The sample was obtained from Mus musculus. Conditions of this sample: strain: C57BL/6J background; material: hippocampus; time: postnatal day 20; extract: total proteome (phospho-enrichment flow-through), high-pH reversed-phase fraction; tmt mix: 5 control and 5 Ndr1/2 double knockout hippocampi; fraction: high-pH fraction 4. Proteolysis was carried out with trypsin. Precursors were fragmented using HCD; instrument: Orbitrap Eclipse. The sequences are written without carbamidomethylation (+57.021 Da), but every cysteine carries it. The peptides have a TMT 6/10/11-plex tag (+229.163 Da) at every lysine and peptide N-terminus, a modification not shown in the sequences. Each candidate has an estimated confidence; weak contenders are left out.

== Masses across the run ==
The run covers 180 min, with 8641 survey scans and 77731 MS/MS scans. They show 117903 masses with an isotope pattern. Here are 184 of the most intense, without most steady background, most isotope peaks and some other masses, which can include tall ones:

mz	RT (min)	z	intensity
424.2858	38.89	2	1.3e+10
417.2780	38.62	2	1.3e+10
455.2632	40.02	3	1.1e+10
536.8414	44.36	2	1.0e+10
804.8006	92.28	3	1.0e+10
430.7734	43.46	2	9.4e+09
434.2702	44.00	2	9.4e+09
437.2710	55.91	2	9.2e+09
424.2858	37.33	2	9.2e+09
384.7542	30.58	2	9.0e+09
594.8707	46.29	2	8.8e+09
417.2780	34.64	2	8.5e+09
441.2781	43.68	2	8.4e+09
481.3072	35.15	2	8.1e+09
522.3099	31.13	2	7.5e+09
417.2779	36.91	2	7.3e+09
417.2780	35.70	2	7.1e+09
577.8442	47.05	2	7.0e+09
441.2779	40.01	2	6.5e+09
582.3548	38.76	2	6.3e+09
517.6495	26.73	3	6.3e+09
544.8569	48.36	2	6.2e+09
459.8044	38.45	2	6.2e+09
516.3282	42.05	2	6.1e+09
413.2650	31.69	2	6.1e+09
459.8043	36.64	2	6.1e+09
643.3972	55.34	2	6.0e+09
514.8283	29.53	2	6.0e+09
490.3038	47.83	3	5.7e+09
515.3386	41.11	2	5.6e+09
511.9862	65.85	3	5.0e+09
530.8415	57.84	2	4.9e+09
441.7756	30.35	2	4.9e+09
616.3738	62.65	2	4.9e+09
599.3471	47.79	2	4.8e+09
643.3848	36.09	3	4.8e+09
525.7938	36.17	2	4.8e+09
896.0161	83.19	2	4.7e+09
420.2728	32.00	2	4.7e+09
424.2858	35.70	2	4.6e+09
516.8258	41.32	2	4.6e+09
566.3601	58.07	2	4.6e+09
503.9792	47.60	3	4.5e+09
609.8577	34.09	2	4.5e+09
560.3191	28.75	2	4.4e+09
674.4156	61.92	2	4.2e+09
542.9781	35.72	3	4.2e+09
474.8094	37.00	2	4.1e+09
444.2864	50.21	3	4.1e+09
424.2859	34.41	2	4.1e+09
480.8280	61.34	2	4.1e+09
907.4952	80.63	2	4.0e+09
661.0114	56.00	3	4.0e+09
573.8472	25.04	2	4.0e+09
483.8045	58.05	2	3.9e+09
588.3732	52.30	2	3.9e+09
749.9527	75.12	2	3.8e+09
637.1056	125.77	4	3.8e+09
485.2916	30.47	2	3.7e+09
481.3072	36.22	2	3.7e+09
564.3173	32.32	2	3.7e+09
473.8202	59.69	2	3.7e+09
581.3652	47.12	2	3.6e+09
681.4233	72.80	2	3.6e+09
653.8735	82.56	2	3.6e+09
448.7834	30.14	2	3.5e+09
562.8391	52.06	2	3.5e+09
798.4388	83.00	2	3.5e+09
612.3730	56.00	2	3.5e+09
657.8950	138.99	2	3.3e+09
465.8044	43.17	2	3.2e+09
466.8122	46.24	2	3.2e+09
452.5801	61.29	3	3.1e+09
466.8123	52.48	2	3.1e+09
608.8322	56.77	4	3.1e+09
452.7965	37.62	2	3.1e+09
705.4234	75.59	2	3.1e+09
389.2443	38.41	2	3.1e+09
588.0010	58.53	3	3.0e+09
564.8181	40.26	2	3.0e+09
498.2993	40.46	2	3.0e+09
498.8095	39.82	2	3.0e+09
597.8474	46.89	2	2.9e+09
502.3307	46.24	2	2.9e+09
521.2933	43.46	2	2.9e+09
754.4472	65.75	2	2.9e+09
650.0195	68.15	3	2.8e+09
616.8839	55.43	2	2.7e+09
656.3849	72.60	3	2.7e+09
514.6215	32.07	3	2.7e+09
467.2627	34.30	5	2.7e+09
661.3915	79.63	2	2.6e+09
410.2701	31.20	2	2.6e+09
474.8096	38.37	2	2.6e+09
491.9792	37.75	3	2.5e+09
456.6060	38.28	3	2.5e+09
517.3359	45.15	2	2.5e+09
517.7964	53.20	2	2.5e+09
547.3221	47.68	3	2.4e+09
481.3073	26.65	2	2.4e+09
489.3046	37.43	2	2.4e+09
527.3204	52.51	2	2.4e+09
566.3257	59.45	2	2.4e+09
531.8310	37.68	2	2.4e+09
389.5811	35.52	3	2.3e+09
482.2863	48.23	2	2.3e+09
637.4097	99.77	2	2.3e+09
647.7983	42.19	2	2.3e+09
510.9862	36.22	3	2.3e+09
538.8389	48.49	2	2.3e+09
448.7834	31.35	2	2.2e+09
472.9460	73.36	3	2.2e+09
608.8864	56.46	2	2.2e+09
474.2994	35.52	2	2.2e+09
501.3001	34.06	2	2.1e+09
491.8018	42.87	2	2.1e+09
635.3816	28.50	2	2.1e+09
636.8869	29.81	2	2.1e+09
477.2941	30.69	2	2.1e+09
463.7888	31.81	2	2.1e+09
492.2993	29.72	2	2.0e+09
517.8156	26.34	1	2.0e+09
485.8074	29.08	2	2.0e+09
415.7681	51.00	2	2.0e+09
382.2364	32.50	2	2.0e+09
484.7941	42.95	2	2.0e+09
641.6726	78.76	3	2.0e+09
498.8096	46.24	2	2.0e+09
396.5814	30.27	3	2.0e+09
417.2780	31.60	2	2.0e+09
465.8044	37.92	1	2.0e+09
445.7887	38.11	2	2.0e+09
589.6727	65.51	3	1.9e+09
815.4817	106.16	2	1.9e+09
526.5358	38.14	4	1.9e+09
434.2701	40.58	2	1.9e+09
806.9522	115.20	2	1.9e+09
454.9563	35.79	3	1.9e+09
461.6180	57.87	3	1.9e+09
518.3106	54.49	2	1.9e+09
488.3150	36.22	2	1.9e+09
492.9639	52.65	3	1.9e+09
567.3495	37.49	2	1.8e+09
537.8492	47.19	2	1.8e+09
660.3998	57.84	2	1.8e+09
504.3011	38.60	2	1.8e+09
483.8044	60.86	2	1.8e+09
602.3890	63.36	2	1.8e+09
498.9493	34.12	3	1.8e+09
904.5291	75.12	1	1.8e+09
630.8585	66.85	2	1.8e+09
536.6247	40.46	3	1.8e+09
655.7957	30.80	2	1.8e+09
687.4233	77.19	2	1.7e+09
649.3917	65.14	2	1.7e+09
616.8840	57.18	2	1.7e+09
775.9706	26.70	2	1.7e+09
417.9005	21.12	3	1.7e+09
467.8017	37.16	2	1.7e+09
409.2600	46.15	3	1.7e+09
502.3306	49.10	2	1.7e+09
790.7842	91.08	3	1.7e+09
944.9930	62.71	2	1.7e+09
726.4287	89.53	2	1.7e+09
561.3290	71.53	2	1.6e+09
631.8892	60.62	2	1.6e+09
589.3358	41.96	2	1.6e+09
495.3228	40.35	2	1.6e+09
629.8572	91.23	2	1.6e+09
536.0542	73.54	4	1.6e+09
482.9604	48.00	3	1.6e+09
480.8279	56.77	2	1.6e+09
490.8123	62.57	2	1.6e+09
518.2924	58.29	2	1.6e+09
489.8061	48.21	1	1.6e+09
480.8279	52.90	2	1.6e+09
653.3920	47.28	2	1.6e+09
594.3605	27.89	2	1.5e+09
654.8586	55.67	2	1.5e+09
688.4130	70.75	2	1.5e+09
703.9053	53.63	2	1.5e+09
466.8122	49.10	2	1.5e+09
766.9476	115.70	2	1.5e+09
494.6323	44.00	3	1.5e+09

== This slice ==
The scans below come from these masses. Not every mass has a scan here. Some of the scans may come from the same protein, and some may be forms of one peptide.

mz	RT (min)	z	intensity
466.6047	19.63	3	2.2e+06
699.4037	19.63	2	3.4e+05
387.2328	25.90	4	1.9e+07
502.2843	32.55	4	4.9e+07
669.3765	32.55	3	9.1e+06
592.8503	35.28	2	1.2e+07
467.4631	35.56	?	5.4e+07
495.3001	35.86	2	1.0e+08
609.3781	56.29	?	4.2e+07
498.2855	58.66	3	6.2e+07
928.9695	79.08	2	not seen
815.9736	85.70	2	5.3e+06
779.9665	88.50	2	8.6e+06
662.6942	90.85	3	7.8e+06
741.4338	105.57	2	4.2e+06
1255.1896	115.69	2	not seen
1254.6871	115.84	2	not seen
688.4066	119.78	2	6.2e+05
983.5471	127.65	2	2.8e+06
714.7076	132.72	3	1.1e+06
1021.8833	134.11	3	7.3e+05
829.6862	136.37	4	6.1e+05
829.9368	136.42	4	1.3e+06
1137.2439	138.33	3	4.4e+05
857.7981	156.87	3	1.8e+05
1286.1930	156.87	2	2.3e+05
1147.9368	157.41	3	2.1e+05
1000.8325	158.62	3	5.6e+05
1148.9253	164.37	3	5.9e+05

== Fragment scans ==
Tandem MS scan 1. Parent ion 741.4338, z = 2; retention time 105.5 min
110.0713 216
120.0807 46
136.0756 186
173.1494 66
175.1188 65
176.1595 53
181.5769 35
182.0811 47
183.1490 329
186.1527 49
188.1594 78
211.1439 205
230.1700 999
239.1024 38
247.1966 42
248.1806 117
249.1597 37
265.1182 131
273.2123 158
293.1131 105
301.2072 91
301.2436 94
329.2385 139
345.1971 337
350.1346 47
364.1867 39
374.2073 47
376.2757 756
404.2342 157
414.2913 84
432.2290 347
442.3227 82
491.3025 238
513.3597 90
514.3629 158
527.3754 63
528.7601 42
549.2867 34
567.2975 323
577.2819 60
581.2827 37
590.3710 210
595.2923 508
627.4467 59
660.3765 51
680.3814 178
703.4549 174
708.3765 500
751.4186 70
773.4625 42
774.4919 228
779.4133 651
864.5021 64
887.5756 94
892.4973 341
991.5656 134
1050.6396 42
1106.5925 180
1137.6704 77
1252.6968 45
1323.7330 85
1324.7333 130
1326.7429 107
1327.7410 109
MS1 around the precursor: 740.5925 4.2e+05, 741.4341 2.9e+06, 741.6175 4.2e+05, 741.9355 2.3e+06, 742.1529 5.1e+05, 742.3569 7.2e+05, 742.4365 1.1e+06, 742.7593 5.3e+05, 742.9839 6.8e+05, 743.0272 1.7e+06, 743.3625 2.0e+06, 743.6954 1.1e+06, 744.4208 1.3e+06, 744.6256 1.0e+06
Shortlist:
1. DSYLALVDK: 0.99
Annotated peaks: 230.1700: tag ion, 376.2757: y1, 779.4133: b5, 595.2923: b3, 708.3765: b4, 432.2290: b2, 892.4973: b6, 345.1971: b1, 567.2975: a3, 491.3025: y2, 774.4919: y5, 590.3710: y3, 136.0756: Imm-Y, 1106.5925: b8, 680.3814: a4, 703.4549: y4, 404.2342: a2, 991.5656: b7, 887.5756: y6, 1137.6704: y8, 751.4186: a5, 864.5021: a6, 577.2819: b3-H2O, 1050.6396: y7, 364.1867: int SYL

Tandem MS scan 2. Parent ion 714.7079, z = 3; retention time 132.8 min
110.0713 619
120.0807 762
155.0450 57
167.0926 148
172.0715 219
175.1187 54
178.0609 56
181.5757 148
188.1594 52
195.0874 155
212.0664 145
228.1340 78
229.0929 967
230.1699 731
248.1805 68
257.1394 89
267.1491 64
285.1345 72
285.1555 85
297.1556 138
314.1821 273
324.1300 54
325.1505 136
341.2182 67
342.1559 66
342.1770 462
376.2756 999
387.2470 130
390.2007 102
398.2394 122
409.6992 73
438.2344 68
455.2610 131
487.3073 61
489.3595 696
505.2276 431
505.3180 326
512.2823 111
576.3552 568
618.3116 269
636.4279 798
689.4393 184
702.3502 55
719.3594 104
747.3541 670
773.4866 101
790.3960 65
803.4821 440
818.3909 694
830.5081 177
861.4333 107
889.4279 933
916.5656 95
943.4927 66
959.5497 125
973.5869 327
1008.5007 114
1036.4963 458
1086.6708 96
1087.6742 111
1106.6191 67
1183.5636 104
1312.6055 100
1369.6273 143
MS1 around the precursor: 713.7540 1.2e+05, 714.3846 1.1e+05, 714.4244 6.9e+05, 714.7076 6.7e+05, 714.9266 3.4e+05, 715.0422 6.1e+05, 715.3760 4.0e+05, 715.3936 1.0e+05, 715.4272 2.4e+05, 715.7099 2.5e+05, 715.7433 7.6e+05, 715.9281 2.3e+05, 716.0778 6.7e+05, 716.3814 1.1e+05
Shortlist:
1. CDLEAAFFEGHFLK: 0.99
Annotated peaks: 376.2756: y1, 889.4279: b6, 636.4279: y3, 120.0807: Imm-F, 230.1699: tag ion, 489.3595: y2, 818.3909: b5, 747.3541: b4, 110.0713: Imm-H, 1036.4963: b7, 505.2276: b2, 618.3116: b3, 830.5081: y5, 195.0874: int GH, 167.0926: int GH-CO, 1369.6273: b10, 387.2470: y4²⁺, 959.5497: y6, 1008.5007: a7, 861.4333: a6, 719.3594: a4, 1183.5636: b8, 390.2007: b1, 773.4866: y4, 1312.6055: b9, 257.1394: int HF-CO, 285.1345: int HF, 1106.6191: y7, 342.1559: int GHF, 790.3960: a5, 324.1300: int EGH

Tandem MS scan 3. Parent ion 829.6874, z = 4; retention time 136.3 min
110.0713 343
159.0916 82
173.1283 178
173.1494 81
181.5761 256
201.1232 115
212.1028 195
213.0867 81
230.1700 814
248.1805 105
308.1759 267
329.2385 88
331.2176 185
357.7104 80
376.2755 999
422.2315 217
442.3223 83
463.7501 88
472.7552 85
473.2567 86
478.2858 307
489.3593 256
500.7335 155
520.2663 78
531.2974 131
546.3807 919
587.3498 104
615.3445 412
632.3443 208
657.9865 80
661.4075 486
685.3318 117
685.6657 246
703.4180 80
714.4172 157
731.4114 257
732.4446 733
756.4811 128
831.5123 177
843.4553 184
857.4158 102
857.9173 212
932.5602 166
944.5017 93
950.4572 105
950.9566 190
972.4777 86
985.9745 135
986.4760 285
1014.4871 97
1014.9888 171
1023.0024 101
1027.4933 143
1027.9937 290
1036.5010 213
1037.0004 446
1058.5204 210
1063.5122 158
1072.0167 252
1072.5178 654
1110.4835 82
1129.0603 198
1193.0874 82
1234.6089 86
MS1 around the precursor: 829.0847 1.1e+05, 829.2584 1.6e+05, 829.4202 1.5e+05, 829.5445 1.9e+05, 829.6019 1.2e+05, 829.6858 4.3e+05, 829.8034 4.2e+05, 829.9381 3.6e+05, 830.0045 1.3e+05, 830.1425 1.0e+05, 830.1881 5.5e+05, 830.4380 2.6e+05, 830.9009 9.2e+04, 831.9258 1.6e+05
Shortlist:
1. TFHVETPEEREEWATAIQTVADGLK: 0.99
Annotated peaks: 376.2755: y1, 546.3807: y3, 230.1700: tag ion, 732.4446: y5, 661.4075: y4, 1037.0004: b15²⁺+i, 615.3445: b3, 110.0713: Imm-H, 478.2858: b2, 1027.9937: b15-NH3²⁺, 986.4760: b14²⁺+i, 308.1759: b3²⁺, 489.3593: y2, 1072.0167: b16²⁺, 422.2315: b5²⁺, 1036.5010: b15²⁺, 950.9566: b13²⁺+i, 331.2176: b1, 843.4553: b5, 173.1283: int TV-CO, 831.5123: y6, 932.5602: y7, 1063.5122: b16-NH3²⁺, 714.4172: b4, 1027.4933: b15-H2O²⁺, 985.9745: b14²⁺, 201.1232: int TV, 950.4572: b13²⁺, 587.3498: y9²⁺, 857.4158: b12²⁺, 944.5017: b6, 463.7501: b6-H2O²⁺, 473.2567: b6²⁺+i, 1234.6089: b19-NH3²⁺, 472.7552: b6²⁺, 159.0916: Imm-W, 357.7104: b4²⁺

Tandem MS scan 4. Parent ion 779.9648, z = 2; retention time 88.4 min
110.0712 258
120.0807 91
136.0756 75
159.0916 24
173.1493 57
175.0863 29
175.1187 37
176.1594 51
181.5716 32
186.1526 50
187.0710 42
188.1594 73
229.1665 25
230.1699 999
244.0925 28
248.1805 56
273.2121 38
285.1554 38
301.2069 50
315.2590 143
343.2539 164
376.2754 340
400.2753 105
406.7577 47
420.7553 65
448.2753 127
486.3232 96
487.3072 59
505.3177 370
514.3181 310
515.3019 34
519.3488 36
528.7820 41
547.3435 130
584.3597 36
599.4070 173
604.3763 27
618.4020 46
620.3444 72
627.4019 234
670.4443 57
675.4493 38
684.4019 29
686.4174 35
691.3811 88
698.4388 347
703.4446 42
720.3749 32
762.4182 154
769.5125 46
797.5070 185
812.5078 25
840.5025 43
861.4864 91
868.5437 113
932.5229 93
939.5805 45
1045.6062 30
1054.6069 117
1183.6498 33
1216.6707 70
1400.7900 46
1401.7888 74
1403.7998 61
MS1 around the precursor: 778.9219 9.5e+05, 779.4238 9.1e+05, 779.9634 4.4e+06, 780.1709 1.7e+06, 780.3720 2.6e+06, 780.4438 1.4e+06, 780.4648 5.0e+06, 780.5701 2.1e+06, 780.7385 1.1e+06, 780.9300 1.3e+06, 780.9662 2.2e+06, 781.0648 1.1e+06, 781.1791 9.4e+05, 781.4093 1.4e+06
Shortlist:
1. LGNLAVAADEK: 0.99
Annotated peaks: 230.1699: tag ion, 505.3177: y2, 698.4388: b5, 376.2754: y1, 514.3181: b3, 627.4019: b4, 797.5070: b6, 599.4070: a4, 343.2539: b1, 762.4182: y5, 315.2590: a1, 1054.6069: b9, 868.5437: b7, 400.2753: b2, 486.3232: a3, 932.5229: y7, 861.4864: y6, 691.3811: y4, 620.3444: y3, 1216.6707: y10, 487.3072: y2-H2O, 670.4443: a5, 769.5125: a6, 939.5805: b8, 187.0710: int AD, 285.1554: int GNL, 1183.6498: b10, 1045.6062: y8

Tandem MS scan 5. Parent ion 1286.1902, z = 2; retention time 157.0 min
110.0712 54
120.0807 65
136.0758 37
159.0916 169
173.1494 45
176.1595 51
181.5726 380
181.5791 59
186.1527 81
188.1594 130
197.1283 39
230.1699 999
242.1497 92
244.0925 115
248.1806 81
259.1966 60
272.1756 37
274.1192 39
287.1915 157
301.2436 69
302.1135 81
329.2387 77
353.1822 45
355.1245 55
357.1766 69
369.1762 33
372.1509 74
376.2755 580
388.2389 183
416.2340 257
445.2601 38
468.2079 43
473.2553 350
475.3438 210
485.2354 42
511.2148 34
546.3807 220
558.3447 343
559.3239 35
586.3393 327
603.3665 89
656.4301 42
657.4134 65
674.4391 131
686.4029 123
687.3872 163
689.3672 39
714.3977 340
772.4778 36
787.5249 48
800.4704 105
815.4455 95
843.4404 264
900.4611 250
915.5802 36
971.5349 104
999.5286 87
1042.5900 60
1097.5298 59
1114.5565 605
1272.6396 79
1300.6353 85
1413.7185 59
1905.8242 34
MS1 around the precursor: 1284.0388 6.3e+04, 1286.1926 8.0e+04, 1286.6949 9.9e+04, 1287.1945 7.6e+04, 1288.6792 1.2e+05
Shortlist:
1. GEGLQEGVDWLQDQIQAVK: 0.99
Annotated peaks: 230.1699: tag ion, 1114.5565: b9, 376.2755: y1, 473.2553: b3, 558.3447: a4, 714.3977: b5, 586.3393: b4, 843.4404: b6, 416.2340: b2, 900.4611: b7, 546.3807: y3, 475.3438: y2, 388.2389: a2, 159.0916: Imm-W, 287.1915: b1, 674.4391: y4, 686.4029: a5, 244.0925: int QD, 971.5349: a8, 815.4455: a6, 242.1497: int LQ, 999.5286: b8, 1300.6353: b10, 302.1135: int DW, 1272.6396: a10, 372.1509: int QDQ, 357.1766: int LQD, 657.4134: y4-NH3, 259.1966: a1, 1413.7185: b11, 1097.5298: b9-NH3, 787.5249: y5, 485.2354: int LQDQ, 656.4301: y4-H2O, 274.1192: int DW-CO, 445.2601: a3, 915.5802: y6

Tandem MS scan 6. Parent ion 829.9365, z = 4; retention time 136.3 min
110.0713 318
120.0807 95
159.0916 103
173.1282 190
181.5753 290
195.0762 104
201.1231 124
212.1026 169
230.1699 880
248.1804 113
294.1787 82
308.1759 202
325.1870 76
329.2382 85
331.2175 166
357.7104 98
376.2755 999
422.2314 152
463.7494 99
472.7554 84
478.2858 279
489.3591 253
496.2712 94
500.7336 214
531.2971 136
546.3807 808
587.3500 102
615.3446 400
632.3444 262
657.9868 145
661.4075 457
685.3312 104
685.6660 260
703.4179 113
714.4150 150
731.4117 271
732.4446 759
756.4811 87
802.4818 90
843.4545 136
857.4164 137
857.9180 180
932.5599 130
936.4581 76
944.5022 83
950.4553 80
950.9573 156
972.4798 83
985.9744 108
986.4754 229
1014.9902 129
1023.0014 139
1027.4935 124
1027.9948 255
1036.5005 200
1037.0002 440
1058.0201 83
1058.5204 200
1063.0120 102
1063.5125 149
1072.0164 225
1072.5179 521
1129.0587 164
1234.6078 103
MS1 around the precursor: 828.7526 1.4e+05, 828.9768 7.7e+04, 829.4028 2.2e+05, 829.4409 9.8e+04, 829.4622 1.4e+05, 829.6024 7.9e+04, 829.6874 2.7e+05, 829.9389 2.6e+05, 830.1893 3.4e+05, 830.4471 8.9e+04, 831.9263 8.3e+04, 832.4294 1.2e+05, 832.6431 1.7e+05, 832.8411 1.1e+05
Shortlist:
1. TFHVETPEEREEWATAIQTVADGLK as its M+1 isotope: 0.99
Annotated peaks: 376.2755: y1, 230.1699: tag ion, 546.3807: y3, 732.4446: y5, 1072.5179: b16²⁺+i, 661.4075: y4, 1037.0002: b15²⁺+i, 615.3446: b3, 110.0713: Imm-H, 478.2858: b2, 1027.9948: b15-NH3²⁺, 489.3591: y2, 986.4754: b14²⁺+i, 1072.0164: b16²⁺, 308.1759: b3²⁺, 1036.5005: b15²⁺, 173.1282: int TV-CO, 857.9180: b12²⁺+i, 331.2175: b1, 950.9573: b13²⁺+i, 422.2314: b5²⁺, 714.4150: b4, 1063.5125: b16-NH3²⁺, 857.4164: b12²⁺, 843.4545: b5, 932.5599: y7, 201.1231: int TV, 1027.4935: b15-H2O²⁺, 985.9744: b14²⁺, 159.0916: Imm-W, 1234.6078: b19-NH3²⁺, 1063.0120: b16-H2O²⁺, 587.3500: y9²⁺, 463.7494: b6-H2O²⁺, 357.7104: b4²⁺, 120.0807: Imm-F, 472.7554: b6²⁺, 944.5022: b6, 950.4553: b13²⁺

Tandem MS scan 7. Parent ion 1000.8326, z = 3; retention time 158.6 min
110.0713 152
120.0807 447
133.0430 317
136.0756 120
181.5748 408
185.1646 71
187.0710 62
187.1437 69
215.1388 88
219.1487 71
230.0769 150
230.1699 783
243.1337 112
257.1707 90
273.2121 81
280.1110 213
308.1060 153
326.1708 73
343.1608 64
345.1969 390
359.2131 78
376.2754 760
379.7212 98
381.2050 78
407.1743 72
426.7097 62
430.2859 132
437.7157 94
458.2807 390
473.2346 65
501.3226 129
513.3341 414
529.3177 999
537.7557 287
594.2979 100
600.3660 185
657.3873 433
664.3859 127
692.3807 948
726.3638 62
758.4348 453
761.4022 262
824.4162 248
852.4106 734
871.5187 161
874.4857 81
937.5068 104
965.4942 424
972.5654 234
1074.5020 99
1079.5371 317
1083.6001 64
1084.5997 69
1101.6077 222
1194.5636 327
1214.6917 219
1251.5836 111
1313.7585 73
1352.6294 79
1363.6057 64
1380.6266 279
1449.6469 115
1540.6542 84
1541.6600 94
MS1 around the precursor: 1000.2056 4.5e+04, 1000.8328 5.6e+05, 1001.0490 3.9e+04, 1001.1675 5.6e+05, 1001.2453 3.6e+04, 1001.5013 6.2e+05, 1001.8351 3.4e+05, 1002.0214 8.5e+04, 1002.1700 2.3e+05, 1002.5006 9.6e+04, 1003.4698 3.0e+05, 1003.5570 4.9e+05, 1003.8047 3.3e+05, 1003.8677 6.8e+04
Shortlist:
1. DLAYCLNDGECFVIETLTGSHK: 0.99
Annotated peaks: 529.3177: b3, 692.3807: b4, 230.1699: tag ion, 376.2754: y1, 852.4106: b5, 758.4348: y5, 120.0807: Imm-F, 657.3873: y4, 965.4942: b6, 513.3341: y2, 458.2807: b2, 345.1969: b1, 1194.5636: b8, 133.0430: Imm-C(cam), 1079.5371: b7, 1380.6266: b10, 824.4162: a5, 972.5654: y7, 1101.6077: y8, 1214.6917: y9, 280.1110: int CF-CO, 600.3660: y3, 871.5187: y6, 308.1060: int CF, 110.0713: Imm-H, 230.0769: int ND, 430.2859: a2, 501.3226: a3, 664.3859: a4, 136.0756: Imm-Y, 243.1337: int IE, 1251.5836: b9, 379.7212: y5²⁺, 1541.6600: b11+i, 257.1707: y2²⁺, 215.1388: int TL, 1540.6542: b11, 1352.6294: a10, 1313.7585: y10, 407.1743: int CFV, 1084.5997: y8-H2O+i, 187.1437: int TL-CO, 1083.6001: y8-H2O, 1363.6057: b10-NH3, 343.1608: int LND, 187.0710: int GE

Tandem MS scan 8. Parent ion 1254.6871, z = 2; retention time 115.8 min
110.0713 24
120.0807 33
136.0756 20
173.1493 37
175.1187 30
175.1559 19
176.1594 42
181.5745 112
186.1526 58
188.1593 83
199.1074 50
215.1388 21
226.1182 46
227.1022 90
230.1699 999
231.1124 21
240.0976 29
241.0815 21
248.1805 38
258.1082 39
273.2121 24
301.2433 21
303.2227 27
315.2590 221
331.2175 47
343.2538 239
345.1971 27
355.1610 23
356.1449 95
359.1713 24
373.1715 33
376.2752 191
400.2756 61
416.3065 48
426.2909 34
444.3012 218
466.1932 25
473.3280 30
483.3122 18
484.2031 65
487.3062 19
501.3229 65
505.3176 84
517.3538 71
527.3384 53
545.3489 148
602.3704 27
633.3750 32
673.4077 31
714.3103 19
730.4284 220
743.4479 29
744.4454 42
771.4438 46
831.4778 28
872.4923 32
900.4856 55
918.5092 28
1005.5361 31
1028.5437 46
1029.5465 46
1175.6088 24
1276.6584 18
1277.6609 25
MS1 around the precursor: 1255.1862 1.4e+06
Shortlist:
1. ITTPEEQFTLISSTPQEK as its M+1 isotope: 0.99
Annotated peaks: 230.1699: tag ion, 343.2538: b1, 315.2590: a1, 730.4284: y4, 444.3012: b2, 376.2752: y1, 545.3489: b3, 356.1449: int PEE, 227.1022: int PE, 505.3176: y2, 517.3538: a3, 484.2031: int PEEQ, 900.4856: b6, 527.3384: b3-H2O, 199.1074: int TP, 416.3065: a2, 771.4438: b5, 1029.5465: b7+i, 1028.5437: b7, 226.1182: int PQ, 744.4454: a5+i, 258.1082: int EQ, 426.2909: b2-H2O, 373.1715: int SSTP, 120.0807: Imm-F, 872.4923: a6, 633.3750: y3, 1005.5361: y7, 240.0976: int EQ-H2O, 743.4479: a5, 831.4778: y5, 918.5092: y6, 1277.6609: b9+i, 1175.6088: b8, 355.1610: int PQE, 215.1388: int TL, 487.3062: y2-H2O, 1276.6584: b9

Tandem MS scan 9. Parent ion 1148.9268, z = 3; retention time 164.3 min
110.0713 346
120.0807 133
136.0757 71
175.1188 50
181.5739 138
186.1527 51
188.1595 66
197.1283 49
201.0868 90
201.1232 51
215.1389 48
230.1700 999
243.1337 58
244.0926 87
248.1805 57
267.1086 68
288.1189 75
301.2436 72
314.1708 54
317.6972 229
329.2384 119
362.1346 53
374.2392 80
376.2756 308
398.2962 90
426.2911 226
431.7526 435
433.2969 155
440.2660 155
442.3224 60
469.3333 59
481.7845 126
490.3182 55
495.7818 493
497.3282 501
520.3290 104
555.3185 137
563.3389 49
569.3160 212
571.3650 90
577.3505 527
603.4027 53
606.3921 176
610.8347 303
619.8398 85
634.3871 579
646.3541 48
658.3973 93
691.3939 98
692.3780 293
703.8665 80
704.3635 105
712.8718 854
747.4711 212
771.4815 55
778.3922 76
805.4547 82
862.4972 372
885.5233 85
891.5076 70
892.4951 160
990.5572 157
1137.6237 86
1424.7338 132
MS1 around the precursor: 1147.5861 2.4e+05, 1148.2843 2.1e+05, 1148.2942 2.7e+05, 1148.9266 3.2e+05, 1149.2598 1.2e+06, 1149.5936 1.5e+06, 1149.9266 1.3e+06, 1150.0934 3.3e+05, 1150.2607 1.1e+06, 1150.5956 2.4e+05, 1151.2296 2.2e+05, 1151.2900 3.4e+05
Shortlist:
1. PVAHIDQFTADMLGSAELAEEVSLNGSGK: 0.99
Annotated peaks: 230.1700: tag ion, 712.8718: b11²⁺, 634.3871: b4, 577.3505: y4, 497.3282: b3, 495.7818: b7²⁺, 431.7526: b6²⁺, 862.4972: b6, 110.0713: Imm-H, 376.2756: y1, 610.8347: b9-H2O²⁺, 317.6972: b4²⁺, 426.2911: b2, 569.3160: b8²⁺, 747.4711: b5, 606.3921: a4, 990.5572: b7, 433.2969: y2, 120.0807: Imm-F, 1424.7338: b11, 704.3635: b11-NH3²⁺, 520.3290: y3, 691.3939: y5, 398.2962: a2, 201.0868: int AE, 244.0926: int DQ, 1137.6237: b8, 619.8398: b9²⁺, 703.8665: b11-H2O²⁺, 374.2392: b5²⁺, 778.3922: b12²⁺, 288.1189: int TAD, 891.5076: y7, 469.3333: a3, 243.1337: int EL, 314.1708: int AEL, 201.1232: int SL, 646.3541: b10-H2O²⁺, 215.1389: int EL-CO

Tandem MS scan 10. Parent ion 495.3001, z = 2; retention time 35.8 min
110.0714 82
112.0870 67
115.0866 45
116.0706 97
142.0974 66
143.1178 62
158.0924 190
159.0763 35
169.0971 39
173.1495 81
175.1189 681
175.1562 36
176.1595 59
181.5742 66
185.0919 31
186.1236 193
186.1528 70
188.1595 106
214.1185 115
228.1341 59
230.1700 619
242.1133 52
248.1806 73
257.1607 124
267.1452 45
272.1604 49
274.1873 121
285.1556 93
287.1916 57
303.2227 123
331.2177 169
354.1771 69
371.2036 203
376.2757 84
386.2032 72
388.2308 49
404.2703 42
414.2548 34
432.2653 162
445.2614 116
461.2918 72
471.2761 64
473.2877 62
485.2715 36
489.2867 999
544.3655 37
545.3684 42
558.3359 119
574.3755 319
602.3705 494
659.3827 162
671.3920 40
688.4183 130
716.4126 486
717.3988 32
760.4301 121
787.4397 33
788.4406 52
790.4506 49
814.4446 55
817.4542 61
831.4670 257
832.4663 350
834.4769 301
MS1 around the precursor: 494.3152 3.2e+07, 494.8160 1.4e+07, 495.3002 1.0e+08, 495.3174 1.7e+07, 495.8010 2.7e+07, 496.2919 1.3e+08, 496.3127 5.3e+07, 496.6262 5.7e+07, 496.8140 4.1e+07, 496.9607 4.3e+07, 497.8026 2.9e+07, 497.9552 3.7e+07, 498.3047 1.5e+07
Shortlist:
1. TTGINVR: 0.99
Annotated peaks: 489.2867: b3, 175.1189: y1, 230.1700: tag ion, 602.3705: b4, 716.4126: b5, 574.3755: a4, 371.2036: y3-NH3, 186.1236: int NV-CO, 158.0924: y1-NH3, 331.2177: b1, 432.2653: b2, 659.3827: y6, 688.4183: a5, 257.1607: y2-NH3, 303.2227: a1, 274.1873: y2, 558.3359: y5, 214.1185: int NV, 285.1556: int GIN, 461.2918: a3, 386.2032: int TGIN, 112.0870: Imm-R-NH3, 471.2761: b3-H2O, 228.1341: int IN, 388.2308: y3, 272.1604: int TGI, 404.2703: a2, 159.0763: int TG, 414.2548: b2-H2O

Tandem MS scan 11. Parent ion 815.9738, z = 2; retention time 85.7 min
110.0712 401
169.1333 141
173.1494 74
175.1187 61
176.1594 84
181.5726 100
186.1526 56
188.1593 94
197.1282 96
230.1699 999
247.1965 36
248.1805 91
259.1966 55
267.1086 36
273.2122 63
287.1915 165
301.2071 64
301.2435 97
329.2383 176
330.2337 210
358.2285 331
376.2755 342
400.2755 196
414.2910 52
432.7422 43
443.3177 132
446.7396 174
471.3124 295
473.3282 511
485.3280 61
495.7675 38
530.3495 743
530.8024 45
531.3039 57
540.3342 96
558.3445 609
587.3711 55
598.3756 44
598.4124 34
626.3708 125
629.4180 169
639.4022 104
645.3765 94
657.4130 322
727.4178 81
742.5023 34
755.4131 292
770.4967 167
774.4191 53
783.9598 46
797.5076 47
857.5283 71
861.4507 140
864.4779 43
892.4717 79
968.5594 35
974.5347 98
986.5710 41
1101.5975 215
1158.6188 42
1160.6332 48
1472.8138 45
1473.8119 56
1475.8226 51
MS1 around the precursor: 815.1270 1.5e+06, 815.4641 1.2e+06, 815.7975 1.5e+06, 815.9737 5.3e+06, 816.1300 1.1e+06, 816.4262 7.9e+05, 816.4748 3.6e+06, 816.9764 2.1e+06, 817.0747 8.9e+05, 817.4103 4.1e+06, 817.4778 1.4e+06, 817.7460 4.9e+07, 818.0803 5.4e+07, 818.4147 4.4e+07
Shortlist:
1. GALSVISEDGPK: 0.99
Annotated peaks: 230.1699: tag ion, 530.3495: y3, 558.3445: b4, 473.3282: y2, 376.2755: y1, 358.2285: b2, 657.4130: b5, 471.3124: b3, 1101.5975: b9, 330.2337: a2, 629.4180: a5, 770.4967: b6, 287.1915: b1, 861.4507: y6, 443.3177: a3, 639.4022: b5-H2O, 974.5347: y7, 540.3342: b4-H2O, 645.3765: y4, 857.5283: b7, 259.1966: a1, 774.4191: y5, 1160.6332: y9, 1158.6188: b10, 986.5710: b8, 968.5594: b8-H2O, 742.5023: a6

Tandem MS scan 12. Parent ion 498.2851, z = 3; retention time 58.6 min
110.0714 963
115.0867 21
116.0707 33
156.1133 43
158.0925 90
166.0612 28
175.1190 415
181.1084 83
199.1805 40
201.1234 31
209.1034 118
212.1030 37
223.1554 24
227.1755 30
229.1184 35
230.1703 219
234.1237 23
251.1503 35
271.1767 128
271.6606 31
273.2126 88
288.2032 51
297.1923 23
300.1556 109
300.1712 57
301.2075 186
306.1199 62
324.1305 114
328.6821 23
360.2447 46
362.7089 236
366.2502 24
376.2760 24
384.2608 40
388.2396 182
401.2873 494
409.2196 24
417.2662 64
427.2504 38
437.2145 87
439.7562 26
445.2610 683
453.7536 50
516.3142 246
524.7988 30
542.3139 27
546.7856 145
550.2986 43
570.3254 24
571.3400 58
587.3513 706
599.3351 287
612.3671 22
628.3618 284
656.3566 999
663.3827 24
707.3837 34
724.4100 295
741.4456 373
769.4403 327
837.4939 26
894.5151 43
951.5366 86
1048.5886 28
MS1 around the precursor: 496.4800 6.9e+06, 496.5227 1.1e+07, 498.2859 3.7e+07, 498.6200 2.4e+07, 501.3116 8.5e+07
Shortlist:
1. QSPSSFSRVLR: 0.45
Annotated peaks: 445.2610: b2, 175.1190: y1, 230.1703: tag ion, 271.1767: y2-NH3, 158.0925: y1-NH3, 951.5366: y8, 417.2662: a2, 288.2032: y2, 427.2504: b2-H2O, 524.7988: y9²⁺, 1048.5886: y9, 542.3139: b3

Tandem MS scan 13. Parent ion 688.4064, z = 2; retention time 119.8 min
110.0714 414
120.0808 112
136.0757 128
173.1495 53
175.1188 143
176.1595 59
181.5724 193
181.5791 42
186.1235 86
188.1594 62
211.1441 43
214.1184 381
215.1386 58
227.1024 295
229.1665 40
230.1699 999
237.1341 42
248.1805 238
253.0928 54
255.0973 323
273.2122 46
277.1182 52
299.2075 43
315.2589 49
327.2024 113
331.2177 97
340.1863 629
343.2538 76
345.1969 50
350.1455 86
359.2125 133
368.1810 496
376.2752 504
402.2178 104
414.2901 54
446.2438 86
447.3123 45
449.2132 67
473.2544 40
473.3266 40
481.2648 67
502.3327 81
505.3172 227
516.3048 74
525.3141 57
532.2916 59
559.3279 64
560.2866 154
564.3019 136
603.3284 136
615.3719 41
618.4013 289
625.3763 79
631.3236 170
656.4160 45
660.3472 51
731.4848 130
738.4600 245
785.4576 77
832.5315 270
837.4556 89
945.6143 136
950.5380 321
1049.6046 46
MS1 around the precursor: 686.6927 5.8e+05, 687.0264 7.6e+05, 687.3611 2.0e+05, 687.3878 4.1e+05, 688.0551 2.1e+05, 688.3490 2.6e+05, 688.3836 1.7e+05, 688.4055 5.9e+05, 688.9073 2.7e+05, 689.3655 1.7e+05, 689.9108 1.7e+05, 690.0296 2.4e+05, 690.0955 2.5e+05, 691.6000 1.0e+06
Shortlist: not identified

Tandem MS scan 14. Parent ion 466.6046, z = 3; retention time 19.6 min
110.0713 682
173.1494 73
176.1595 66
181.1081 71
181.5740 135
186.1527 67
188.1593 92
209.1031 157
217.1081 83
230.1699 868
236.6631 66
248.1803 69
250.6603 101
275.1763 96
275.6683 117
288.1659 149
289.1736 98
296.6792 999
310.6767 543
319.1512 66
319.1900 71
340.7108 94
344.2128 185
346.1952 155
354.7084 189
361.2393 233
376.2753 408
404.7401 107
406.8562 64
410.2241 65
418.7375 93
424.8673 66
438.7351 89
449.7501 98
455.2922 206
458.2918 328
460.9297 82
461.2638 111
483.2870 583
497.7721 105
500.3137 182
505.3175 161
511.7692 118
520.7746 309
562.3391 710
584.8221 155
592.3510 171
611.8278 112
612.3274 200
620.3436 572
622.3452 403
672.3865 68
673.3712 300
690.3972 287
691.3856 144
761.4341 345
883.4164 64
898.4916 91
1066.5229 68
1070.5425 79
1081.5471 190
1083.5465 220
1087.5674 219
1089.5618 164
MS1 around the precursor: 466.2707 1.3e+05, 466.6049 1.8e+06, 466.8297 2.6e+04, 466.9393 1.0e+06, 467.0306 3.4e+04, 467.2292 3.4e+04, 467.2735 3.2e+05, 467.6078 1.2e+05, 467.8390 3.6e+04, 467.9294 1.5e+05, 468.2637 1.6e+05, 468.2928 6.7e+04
Shortlist:
1. NRHAQGEK: 0.99
Annotated peaks: 230.1699: tag ion, 562.3391: y3, 110.0713: Imm-H, 483.2870: b2-NH3, 620.3436: b3-NH3, 310.6767: b3-NH3²⁺, 376.2753: y1, 761.4341: y5, 673.3712: y4-NH3, 690.3972: y4, 354.7084: b4²⁺, 344.2128: b1, 500.3137: b2, 505.3175: y2, 209.1031: int HA, 346.1952: b4-NH3²⁺, 691.3856: b4-NH3, 511.7692: b7²⁺, 461.2638: prec-NH3³⁺+i, 250.6603: b2²⁺, 449.7501: y6²⁺, 418.7375: b5²⁺, 898.4916: y6, 438.7351: b6-NH3²⁺, 460.9297: prec-NH3³⁺, 181.1081: int HA-CO, 319.1900: b3²⁺, 672.3865: y4-H2O, 410.2241: b5-NH3²⁺

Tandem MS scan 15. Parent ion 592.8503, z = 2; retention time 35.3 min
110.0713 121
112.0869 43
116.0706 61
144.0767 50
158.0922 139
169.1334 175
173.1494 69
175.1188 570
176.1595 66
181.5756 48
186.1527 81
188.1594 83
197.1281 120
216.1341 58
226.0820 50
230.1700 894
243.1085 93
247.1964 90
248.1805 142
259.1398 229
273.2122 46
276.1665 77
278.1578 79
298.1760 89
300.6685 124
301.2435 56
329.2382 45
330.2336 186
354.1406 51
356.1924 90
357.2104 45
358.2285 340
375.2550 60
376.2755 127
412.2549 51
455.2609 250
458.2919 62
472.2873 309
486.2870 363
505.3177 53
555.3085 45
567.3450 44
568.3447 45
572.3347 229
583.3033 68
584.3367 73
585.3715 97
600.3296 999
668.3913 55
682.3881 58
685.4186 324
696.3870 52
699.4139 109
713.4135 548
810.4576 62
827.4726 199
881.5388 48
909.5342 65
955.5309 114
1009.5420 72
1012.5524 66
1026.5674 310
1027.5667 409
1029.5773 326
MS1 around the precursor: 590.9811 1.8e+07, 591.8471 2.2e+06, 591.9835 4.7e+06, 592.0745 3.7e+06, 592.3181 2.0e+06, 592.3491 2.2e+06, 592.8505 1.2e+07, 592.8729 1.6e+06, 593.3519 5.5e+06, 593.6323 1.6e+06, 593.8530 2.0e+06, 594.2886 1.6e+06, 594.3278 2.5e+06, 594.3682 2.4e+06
Shortlist:
1. QQNLPVTR: 0.99
Annotated peaks: 600.3296: b3, 230.1700: tag ion, 175.1188: y1, 713.4135: b4, 486.2870: b2, 358.2285: b1, 685.4186: a4, 472.2873: y4, 455.2609: y4-NH3, 572.3347: a3, 259.1398: y2-NH3, 827.4726: y7, 330.2336: a1, 169.1334: int PV-CO, 158.0922: y1-NH3, 197.1281: int PV, 699.4139: y6, 585.3715: y5, 243.1085: int QN, 356.1924: int QNL, 298.1760: int PVT, 276.1665: y2, 584.3367: prec-NH3²⁺, 583.3033: b3-NH3, 909.5342: b6, 458.2919: a2, 682.3881: y6-NH3, 696.3870: b4-NH3, 881.5388: a6, 568.3447: y5-NH3, 112.0869: Imm-R-NH3

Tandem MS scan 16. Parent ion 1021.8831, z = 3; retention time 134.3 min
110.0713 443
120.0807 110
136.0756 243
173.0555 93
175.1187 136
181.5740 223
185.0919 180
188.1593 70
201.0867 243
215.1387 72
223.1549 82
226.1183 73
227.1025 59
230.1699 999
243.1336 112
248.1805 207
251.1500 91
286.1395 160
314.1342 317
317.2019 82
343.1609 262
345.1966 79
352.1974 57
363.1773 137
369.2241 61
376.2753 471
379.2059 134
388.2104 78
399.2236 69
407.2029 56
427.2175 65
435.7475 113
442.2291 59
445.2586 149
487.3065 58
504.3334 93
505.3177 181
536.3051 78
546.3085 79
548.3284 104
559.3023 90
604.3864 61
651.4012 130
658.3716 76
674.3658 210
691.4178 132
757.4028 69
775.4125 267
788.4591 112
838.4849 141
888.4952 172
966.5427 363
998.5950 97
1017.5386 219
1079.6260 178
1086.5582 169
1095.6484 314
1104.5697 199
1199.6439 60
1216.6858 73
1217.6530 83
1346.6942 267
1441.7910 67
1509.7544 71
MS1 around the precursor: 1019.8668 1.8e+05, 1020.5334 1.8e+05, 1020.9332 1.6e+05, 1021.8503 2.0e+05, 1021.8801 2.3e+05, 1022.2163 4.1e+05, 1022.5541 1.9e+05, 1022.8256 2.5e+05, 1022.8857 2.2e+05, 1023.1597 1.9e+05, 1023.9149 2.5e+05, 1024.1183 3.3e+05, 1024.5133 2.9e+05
Shortlist:
1. SQTQTLESLEYIPQHIGAFSVEK: 0.99
Annotated peaks: 230.1699: tag ion, 376.2753: y1, 110.0713: Imm-H, 966.5427: y7, 775.4125: b5, 1346.6942: b10, 136.0756: Imm-Y, 1017.5386: b7, 674.3658: b4, 1104.5697: b8, 505.3177: y2, 1079.6260: y8, 888.4952: b6, 1086.5582: b8-H2O, 445.2586: b2, 838.4849: y5, 363.1773: int PQH, 379.2059: int QHI, 691.4178: y4, 243.1336: int LE, 120.0807: Imm-F, 251.1500: int HI, 1217.6530: b9, 317.2019: b1, 223.1549: int HI-CO, 546.3085: b3, 1216.6858: y9, 226.1183: int PQ, 215.1387: int TL, 1509.7544: b11, 757.4028: b5-H2O, 1441.7910: y11, 604.3864: y3, 1199.6439: b9-H2O, 487.3065: y2-H2O

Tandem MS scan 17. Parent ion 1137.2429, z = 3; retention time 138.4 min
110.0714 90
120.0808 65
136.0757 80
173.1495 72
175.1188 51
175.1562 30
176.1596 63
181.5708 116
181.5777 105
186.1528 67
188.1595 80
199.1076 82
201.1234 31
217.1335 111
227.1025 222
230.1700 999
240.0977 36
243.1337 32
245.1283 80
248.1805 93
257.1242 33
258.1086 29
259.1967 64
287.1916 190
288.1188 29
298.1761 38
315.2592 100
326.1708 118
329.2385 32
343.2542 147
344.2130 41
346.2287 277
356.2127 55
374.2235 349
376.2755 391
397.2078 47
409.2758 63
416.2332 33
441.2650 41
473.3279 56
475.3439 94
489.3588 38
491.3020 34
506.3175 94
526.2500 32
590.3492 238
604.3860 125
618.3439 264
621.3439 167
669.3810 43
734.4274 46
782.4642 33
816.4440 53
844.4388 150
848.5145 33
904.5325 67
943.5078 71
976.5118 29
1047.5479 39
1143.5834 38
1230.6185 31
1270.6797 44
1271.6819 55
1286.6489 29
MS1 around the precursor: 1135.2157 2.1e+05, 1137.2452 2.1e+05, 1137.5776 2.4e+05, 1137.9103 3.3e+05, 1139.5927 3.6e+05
Shortlist:
1. GSPFPEVAESVQQELESYRAQEDEVK: 0.90
Annotated peaks: 230.1700: tag ion, 376.2755: y1, 374.2235: b2, 346.2287: a2, 618.3439: b4, 590.3492: a4, 287.1916: b1, 844.4388: b6, 604.3860: y3, 326.1708: int PEV, 475.3439: y2, 136.0757: Imm-Y, 943.5078: b7, 120.0808: Imm-F, 259.1967: a1, 356.2127: b2-H2O, 816.4440: a6, 397.2078: int PEVA, 1047.5479: y7, 1143.5834: b9, 526.2500: int PEVAE, 1230.6185: b10, 976.5118: y6, 288.1188: int AES
Probably co-isolated: LYDILGVPPGASENELK (2+, m/z 1137.14): 489.3588: y2, 506.3175: b2, 621.3439: b3, 734.4274: b4, 904.5325: b6, 1270.6797: y10

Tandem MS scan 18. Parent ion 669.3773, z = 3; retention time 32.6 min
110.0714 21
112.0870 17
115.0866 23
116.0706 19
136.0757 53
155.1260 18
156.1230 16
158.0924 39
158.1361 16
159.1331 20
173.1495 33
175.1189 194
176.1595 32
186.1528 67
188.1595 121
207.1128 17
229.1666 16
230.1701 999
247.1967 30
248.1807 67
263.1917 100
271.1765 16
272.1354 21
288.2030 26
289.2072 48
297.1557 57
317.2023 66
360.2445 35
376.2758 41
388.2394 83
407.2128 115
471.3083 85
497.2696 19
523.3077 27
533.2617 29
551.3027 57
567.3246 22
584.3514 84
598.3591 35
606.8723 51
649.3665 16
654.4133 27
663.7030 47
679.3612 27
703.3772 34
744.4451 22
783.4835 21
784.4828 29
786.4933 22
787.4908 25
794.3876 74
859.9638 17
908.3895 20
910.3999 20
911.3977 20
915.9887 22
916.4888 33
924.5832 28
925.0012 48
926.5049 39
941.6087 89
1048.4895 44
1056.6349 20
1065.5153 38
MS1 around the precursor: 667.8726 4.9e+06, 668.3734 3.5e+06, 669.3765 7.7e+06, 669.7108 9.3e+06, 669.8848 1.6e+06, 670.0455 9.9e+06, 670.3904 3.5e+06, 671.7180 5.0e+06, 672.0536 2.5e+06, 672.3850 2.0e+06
Shortlist:
1. SAYQDRDKPAQIR: 0.99
Annotated peaks: 230.1701: tag ion, 175.1189: y1, 941.6087: y6, 471.3083: y6²⁺, 584.3514: y5, 388.2394: b2, 794.3876: b5, 317.2023: b1, 297.1557: int PAQ, 551.3027: b3, 136.0757: Imm-Y, 606.8723: y8²⁺, 289.2072: a1, 663.7030: prec-NH3³⁺, 1048.4895: b7-NH3, 158.0924: y1-NH3, 1065.5153: b7, 598.3591: y8-NH3²⁺, 360.2445: a2, 703.3772: b8-NH3²⁺, 533.2617: b7²⁺, 924.5832: y6-NH3, 523.3077: a3, 679.3612: b4, 654.4133: int KPAQ, 288.2030: y2, 567.3246: y5-NH3, 1056.6349: y7, 859.9638: b11²⁺, 112.0870: Imm-R-NH3, 271.1765: y2-NH3

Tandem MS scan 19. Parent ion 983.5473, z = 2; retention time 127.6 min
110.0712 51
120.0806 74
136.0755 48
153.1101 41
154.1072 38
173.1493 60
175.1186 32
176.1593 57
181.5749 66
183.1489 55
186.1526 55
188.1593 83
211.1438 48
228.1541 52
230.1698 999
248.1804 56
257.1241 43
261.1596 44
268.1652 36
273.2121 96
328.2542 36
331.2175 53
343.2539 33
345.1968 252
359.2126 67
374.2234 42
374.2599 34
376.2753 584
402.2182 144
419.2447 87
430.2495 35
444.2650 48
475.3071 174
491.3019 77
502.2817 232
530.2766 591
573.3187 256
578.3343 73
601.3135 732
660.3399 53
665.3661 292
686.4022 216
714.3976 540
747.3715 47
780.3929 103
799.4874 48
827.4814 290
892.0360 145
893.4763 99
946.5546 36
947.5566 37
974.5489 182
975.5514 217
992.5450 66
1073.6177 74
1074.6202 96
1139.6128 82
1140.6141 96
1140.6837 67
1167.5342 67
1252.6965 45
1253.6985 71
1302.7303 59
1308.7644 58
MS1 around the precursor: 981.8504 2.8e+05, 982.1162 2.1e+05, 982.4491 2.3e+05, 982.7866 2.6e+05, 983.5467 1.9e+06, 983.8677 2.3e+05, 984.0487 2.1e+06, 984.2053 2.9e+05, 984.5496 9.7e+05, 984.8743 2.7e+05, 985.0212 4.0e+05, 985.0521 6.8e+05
Shortlist:
1. DGQAIIFVIDSSDK: 0.99
Annotated peaks: 230.1698: tag ion, 601.3135: b4, 530.2766: b3, 376.2753: y1, 714.3976: b5, 665.3661: y4, 827.4814: b6, 573.3187: a4, 345.1968: b1, 502.2817: a3, 975.5514: b7+i, 686.4022: a5, 974.5489: b7, 402.2182: b2, 780.3929: y5, 893.4763: y6, 1074.6202: b8+i, 1140.6141: y8+i, 1139.6128: y8, 491.3019: y2, 120.0806: Imm-F, 1073.6177: b8, 578.3343: y3, 992.5450: y7, 799.4874: a6, 1252.6965: y9, 261.1596: int IF, 257.1241: int GQA, 374.2234: a2, 947.5566: a7+i, 946.5546: a7

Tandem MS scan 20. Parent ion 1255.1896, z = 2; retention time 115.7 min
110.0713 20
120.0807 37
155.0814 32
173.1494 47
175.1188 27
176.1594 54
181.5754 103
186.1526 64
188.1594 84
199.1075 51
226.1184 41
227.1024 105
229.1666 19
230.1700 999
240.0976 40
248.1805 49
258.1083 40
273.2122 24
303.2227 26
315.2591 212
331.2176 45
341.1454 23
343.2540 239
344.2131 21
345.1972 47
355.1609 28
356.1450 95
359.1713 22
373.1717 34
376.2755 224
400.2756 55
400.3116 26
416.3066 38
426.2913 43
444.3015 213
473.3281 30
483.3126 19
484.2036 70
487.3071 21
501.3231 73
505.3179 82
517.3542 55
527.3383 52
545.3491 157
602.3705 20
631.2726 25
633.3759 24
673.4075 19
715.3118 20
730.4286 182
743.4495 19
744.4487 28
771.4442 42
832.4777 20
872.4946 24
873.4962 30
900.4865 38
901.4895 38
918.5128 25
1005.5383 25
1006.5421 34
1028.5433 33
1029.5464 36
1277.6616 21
Shortlist:
1. ITTPEEQFTLISSTPQEK as its M+2 isotope: 0.99
Annotated peaks: 230.1700: tag ion, 343.2540: b1, 376.2755: y1, 444.3015: b2, 315.2591: a1, 730.4286: y4, 545.3491: b3, 356.1450: int PEE, 505.3179: y2, 484.2036: int PEEQ, 517.3542: a3, 527.3383: b3-H2O, 426.2913: b2-H2O, 771.4442: b5, 901.4895: y6-NH3, 900.4865: b6, 416.3066: a2, 120.0807: Imm-F, 1029.5464: b7+i, 373.1717: int SSTP, 1006.5421: y7+i, 1028.5433: b7, 873.4962: a6+i, 744.4487: a5+i, 355.1609: int PQE, 1005.5383: y7, 918.5128: y6, 631.2726: int PEEQF, 872.4946: a6, 633.3759: y3, 487.3071: y2-H2O, 743.4495: a5

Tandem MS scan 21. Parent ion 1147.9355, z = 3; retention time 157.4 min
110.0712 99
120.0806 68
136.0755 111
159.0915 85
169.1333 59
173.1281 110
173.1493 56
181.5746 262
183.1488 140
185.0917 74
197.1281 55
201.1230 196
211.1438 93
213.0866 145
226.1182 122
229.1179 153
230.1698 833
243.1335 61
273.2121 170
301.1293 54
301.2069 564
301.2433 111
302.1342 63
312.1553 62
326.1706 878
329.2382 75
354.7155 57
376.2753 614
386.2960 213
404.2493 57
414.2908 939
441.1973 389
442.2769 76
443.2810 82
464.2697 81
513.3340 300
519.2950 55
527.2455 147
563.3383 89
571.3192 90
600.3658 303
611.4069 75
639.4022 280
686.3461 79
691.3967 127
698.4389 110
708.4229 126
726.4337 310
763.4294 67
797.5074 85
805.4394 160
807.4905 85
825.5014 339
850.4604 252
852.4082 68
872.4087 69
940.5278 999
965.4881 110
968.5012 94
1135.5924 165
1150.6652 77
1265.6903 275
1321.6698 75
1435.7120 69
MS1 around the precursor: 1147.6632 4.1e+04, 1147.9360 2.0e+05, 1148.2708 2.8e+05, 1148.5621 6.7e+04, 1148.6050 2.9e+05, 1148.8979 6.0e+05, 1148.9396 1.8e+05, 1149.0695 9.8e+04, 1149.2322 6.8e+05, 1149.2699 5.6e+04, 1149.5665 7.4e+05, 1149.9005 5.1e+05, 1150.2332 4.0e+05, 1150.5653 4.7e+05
Shortlist:
1. ALPQSVDPLDIETVEAVNWGLDSYSHK: 0.99
Annotated peaks: 940.5278: b7, 414.2908: b2, 326.1706: int DPL, 230.1698: tag ion, 376.2753: y1, 301.2069: b1, 441.1973: int DPLD, 825.5014: b6, 726.4337: b5, 600.3658: y3, 513.3340: y2, 639.4022: b4, 1265.6903: b10, 850.4604: y5, 386.2960: a2, 201.1230: int TV, 273.2121: a1, 1135.5924: y8, 229.1179: int LD, 527.2455: int PQSVD, 213.0866: int DP, 183.1488: int LP-CO, 708.4229: b5-H2O, 226.1182: int PQ, 136.0755: Imm-Y, 965.4881: y6, 173.1281: int TV-CO, 698.4389: a5, 110.0712: Imm-H, 211.1438: int LP, 807.4905: b6-H2O, 159.0915: Imm-W, 797.5074: a6, 1150.6652: b9, 611.4069: a4, 1321.6698: y9, 185.0917: int DP-CO, 1435.7120: y10, 763.4294: y4, 302.1342: int SVD, 312.1553: int VDP, 243.1335: int IE, 301.1293: int NW

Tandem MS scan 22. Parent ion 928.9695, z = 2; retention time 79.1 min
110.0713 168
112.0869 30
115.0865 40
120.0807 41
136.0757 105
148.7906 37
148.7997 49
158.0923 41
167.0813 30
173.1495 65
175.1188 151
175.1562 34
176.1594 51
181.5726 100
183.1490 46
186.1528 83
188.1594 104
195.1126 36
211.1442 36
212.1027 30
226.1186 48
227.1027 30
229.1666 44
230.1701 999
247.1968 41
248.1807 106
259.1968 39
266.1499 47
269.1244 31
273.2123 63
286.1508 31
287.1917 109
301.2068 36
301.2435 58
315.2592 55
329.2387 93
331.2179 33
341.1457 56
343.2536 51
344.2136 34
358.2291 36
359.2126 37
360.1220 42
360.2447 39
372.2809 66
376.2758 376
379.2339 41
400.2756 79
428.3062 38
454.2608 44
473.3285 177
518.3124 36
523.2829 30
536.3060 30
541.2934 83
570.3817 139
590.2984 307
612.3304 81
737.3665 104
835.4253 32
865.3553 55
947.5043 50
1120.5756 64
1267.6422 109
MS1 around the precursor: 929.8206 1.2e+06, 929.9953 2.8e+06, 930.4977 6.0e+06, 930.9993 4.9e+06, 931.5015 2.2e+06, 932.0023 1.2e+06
Shortlist:
1. GTSDFPLYGGGSSVQR: 0.90
Annotated peaks: 230.1701: tag ion, 590.2984: b4, 175.1188: y1, 1267.6422: y12, 287.1917: b1, 136.0757: Imm-Y, 737.3665: b5, 1120.5756: y11, 947.5043: b7, 120.0807: Imm-F, 158.0923: y1-NH3, 259.1968: a1, 360.2447: a2, 286.1508: y2-NH3, 112.0869: Imm-R-NH3

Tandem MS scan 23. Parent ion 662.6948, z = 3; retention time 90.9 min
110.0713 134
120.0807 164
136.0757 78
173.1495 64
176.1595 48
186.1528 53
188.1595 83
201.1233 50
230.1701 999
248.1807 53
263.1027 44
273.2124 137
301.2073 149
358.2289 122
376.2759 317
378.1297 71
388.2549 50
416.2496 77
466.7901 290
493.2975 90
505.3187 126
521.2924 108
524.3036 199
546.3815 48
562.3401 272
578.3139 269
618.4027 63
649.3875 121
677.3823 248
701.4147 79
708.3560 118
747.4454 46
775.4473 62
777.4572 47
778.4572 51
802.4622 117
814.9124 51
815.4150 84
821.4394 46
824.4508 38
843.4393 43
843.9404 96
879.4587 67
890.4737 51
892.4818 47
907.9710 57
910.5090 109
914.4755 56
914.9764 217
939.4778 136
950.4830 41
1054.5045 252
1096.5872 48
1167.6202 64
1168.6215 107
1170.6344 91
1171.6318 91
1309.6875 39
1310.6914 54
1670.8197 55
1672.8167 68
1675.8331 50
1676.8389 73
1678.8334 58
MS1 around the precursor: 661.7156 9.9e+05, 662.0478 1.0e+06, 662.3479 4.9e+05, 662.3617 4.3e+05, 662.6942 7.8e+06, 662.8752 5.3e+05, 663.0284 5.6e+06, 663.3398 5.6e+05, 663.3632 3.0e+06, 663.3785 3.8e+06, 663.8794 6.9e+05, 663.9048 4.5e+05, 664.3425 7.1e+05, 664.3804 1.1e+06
Shortlist:
1. AGYGVFDDITRGEK: 0.99
Annotated peaks: 230.1701: tag ion, 376.2759: y1, 466.7901: y6²⁺, 562.3401: y3, 578.3139: b4, 1054.5045: b8, 677.3823: b5, 524.3036: y7²⁺, 120.0807: Imm-F, 301.2073: b1, 273.2124: a1, 939.4778: b7, 505.3187: y2, 358.2289: b2, 649.3875: a5, 802.4622: y5-NH3, 521.2924: b3, 493.2975: a3, 701.4147: y4-NH3, 136.0757: Imm-Y, 378.1297: int FDD, 1310.6914: y9+i, 263.1027: int FD, 843.4393: y13²⁺, 1309.6875: y9, 824.4508: b6

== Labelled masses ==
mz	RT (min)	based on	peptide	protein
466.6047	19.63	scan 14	NRHAQGEK	Cct4
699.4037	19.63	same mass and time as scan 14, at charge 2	NRHAQGEK	Cct4
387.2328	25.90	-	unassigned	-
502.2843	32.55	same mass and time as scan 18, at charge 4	SAYQDRDKPAQIR	Cct4
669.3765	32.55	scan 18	SAYQDRDKPAQIR	Cct4
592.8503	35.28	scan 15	QQNLPVTR	Scfd1
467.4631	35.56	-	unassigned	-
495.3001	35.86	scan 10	TTGINVR	Cct4
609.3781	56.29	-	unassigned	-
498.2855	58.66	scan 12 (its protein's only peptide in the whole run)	QSPSSFSRVLR (only a guess)	Gucy2e, if the peptide is right (rests on one peptide)
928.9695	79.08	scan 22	GTSDFPLYGGGSSVQR	Als2
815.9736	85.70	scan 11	GALSVISEDGPK	Fhip2a
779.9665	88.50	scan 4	LGNLAVAADEK	Als2
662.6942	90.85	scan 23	AGYGVFDDITRGEK	Als2
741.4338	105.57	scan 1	DSYLALVDK	Als2
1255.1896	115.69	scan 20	ITTPEEQFTLISSTPQEK as its M+2 isotope	Als2
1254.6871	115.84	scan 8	ITTPEEQFTLISSTPQEK as its M+1 isotope	Als2
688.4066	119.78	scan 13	unassigned	-
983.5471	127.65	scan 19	DGQAIIFVIDSSDK	Arl6
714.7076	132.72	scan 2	CDLEAAFFEGHFLK	Fhip2a
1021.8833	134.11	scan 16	SQTQTLESLEYIPQHIGAFSVEK	Als2
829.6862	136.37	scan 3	TFHVETPEEREEWATAIQTVADGLK	Akt1
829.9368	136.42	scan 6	TFHVETPEEREEWATAIQTVADGLK as its M+1 isotope	Akt1
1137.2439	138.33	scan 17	GSPFPEVAESVQQELESYRAQEDEVK	Scfd1
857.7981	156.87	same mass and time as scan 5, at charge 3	GEGLQEGVDWLQDQIQAVK	Arl6
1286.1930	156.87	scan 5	GEGLQEGVDWLQDQIQAVK	Arl6
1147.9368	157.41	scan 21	ALPQSVDPLDIETVEAVNWGLDSYSHK	Fhip2a
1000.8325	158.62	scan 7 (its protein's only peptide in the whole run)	DLAYCLNDGECFVIETLTGSHK	Nrg3 (rests on one peptide)
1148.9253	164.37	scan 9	PVAHIDQFTADMLGSAELAEEVSLNGSGK	Cct4

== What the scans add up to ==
- Scans 1, 4, 8, 16, 20, 22 and 23: 6 peptides of Alsin (Als2, Q920R0). These scans cover residues 672-680, 970-987, 1004-1019, 1155-1168, 1276-1286 and 1336-1358 of its 1651 residues.
- Scans 2, 11 and 21: 3 peptides of FHF complex subunit HOOK interacting protein 2A (Fhip2a, Q8CDM8). These scans cover residues 184-195, 319-345 and 623-636 of its 764 residues.
- Scans 5 and 19: 2 peptides of ADP-ribosylation factor-like protein 6 (Arl6, O88848). These scans cover residues 86-99 and 167-185 of its 186 residues.
- Scans 9, 10, 14 and 18: 4 peptides of T-complex protein 1 subunit delta (Cct4, P80315). These scans cover residues 22-34, 344-372 and 482-496 of its 539 residues.
- Scans 15 and 17: 2 peptides of Sec1 family domain-containing protein 1 (Scfd1, Q8BRF7). These scans cover residues 328-353 and 539-546 of its 639 residues.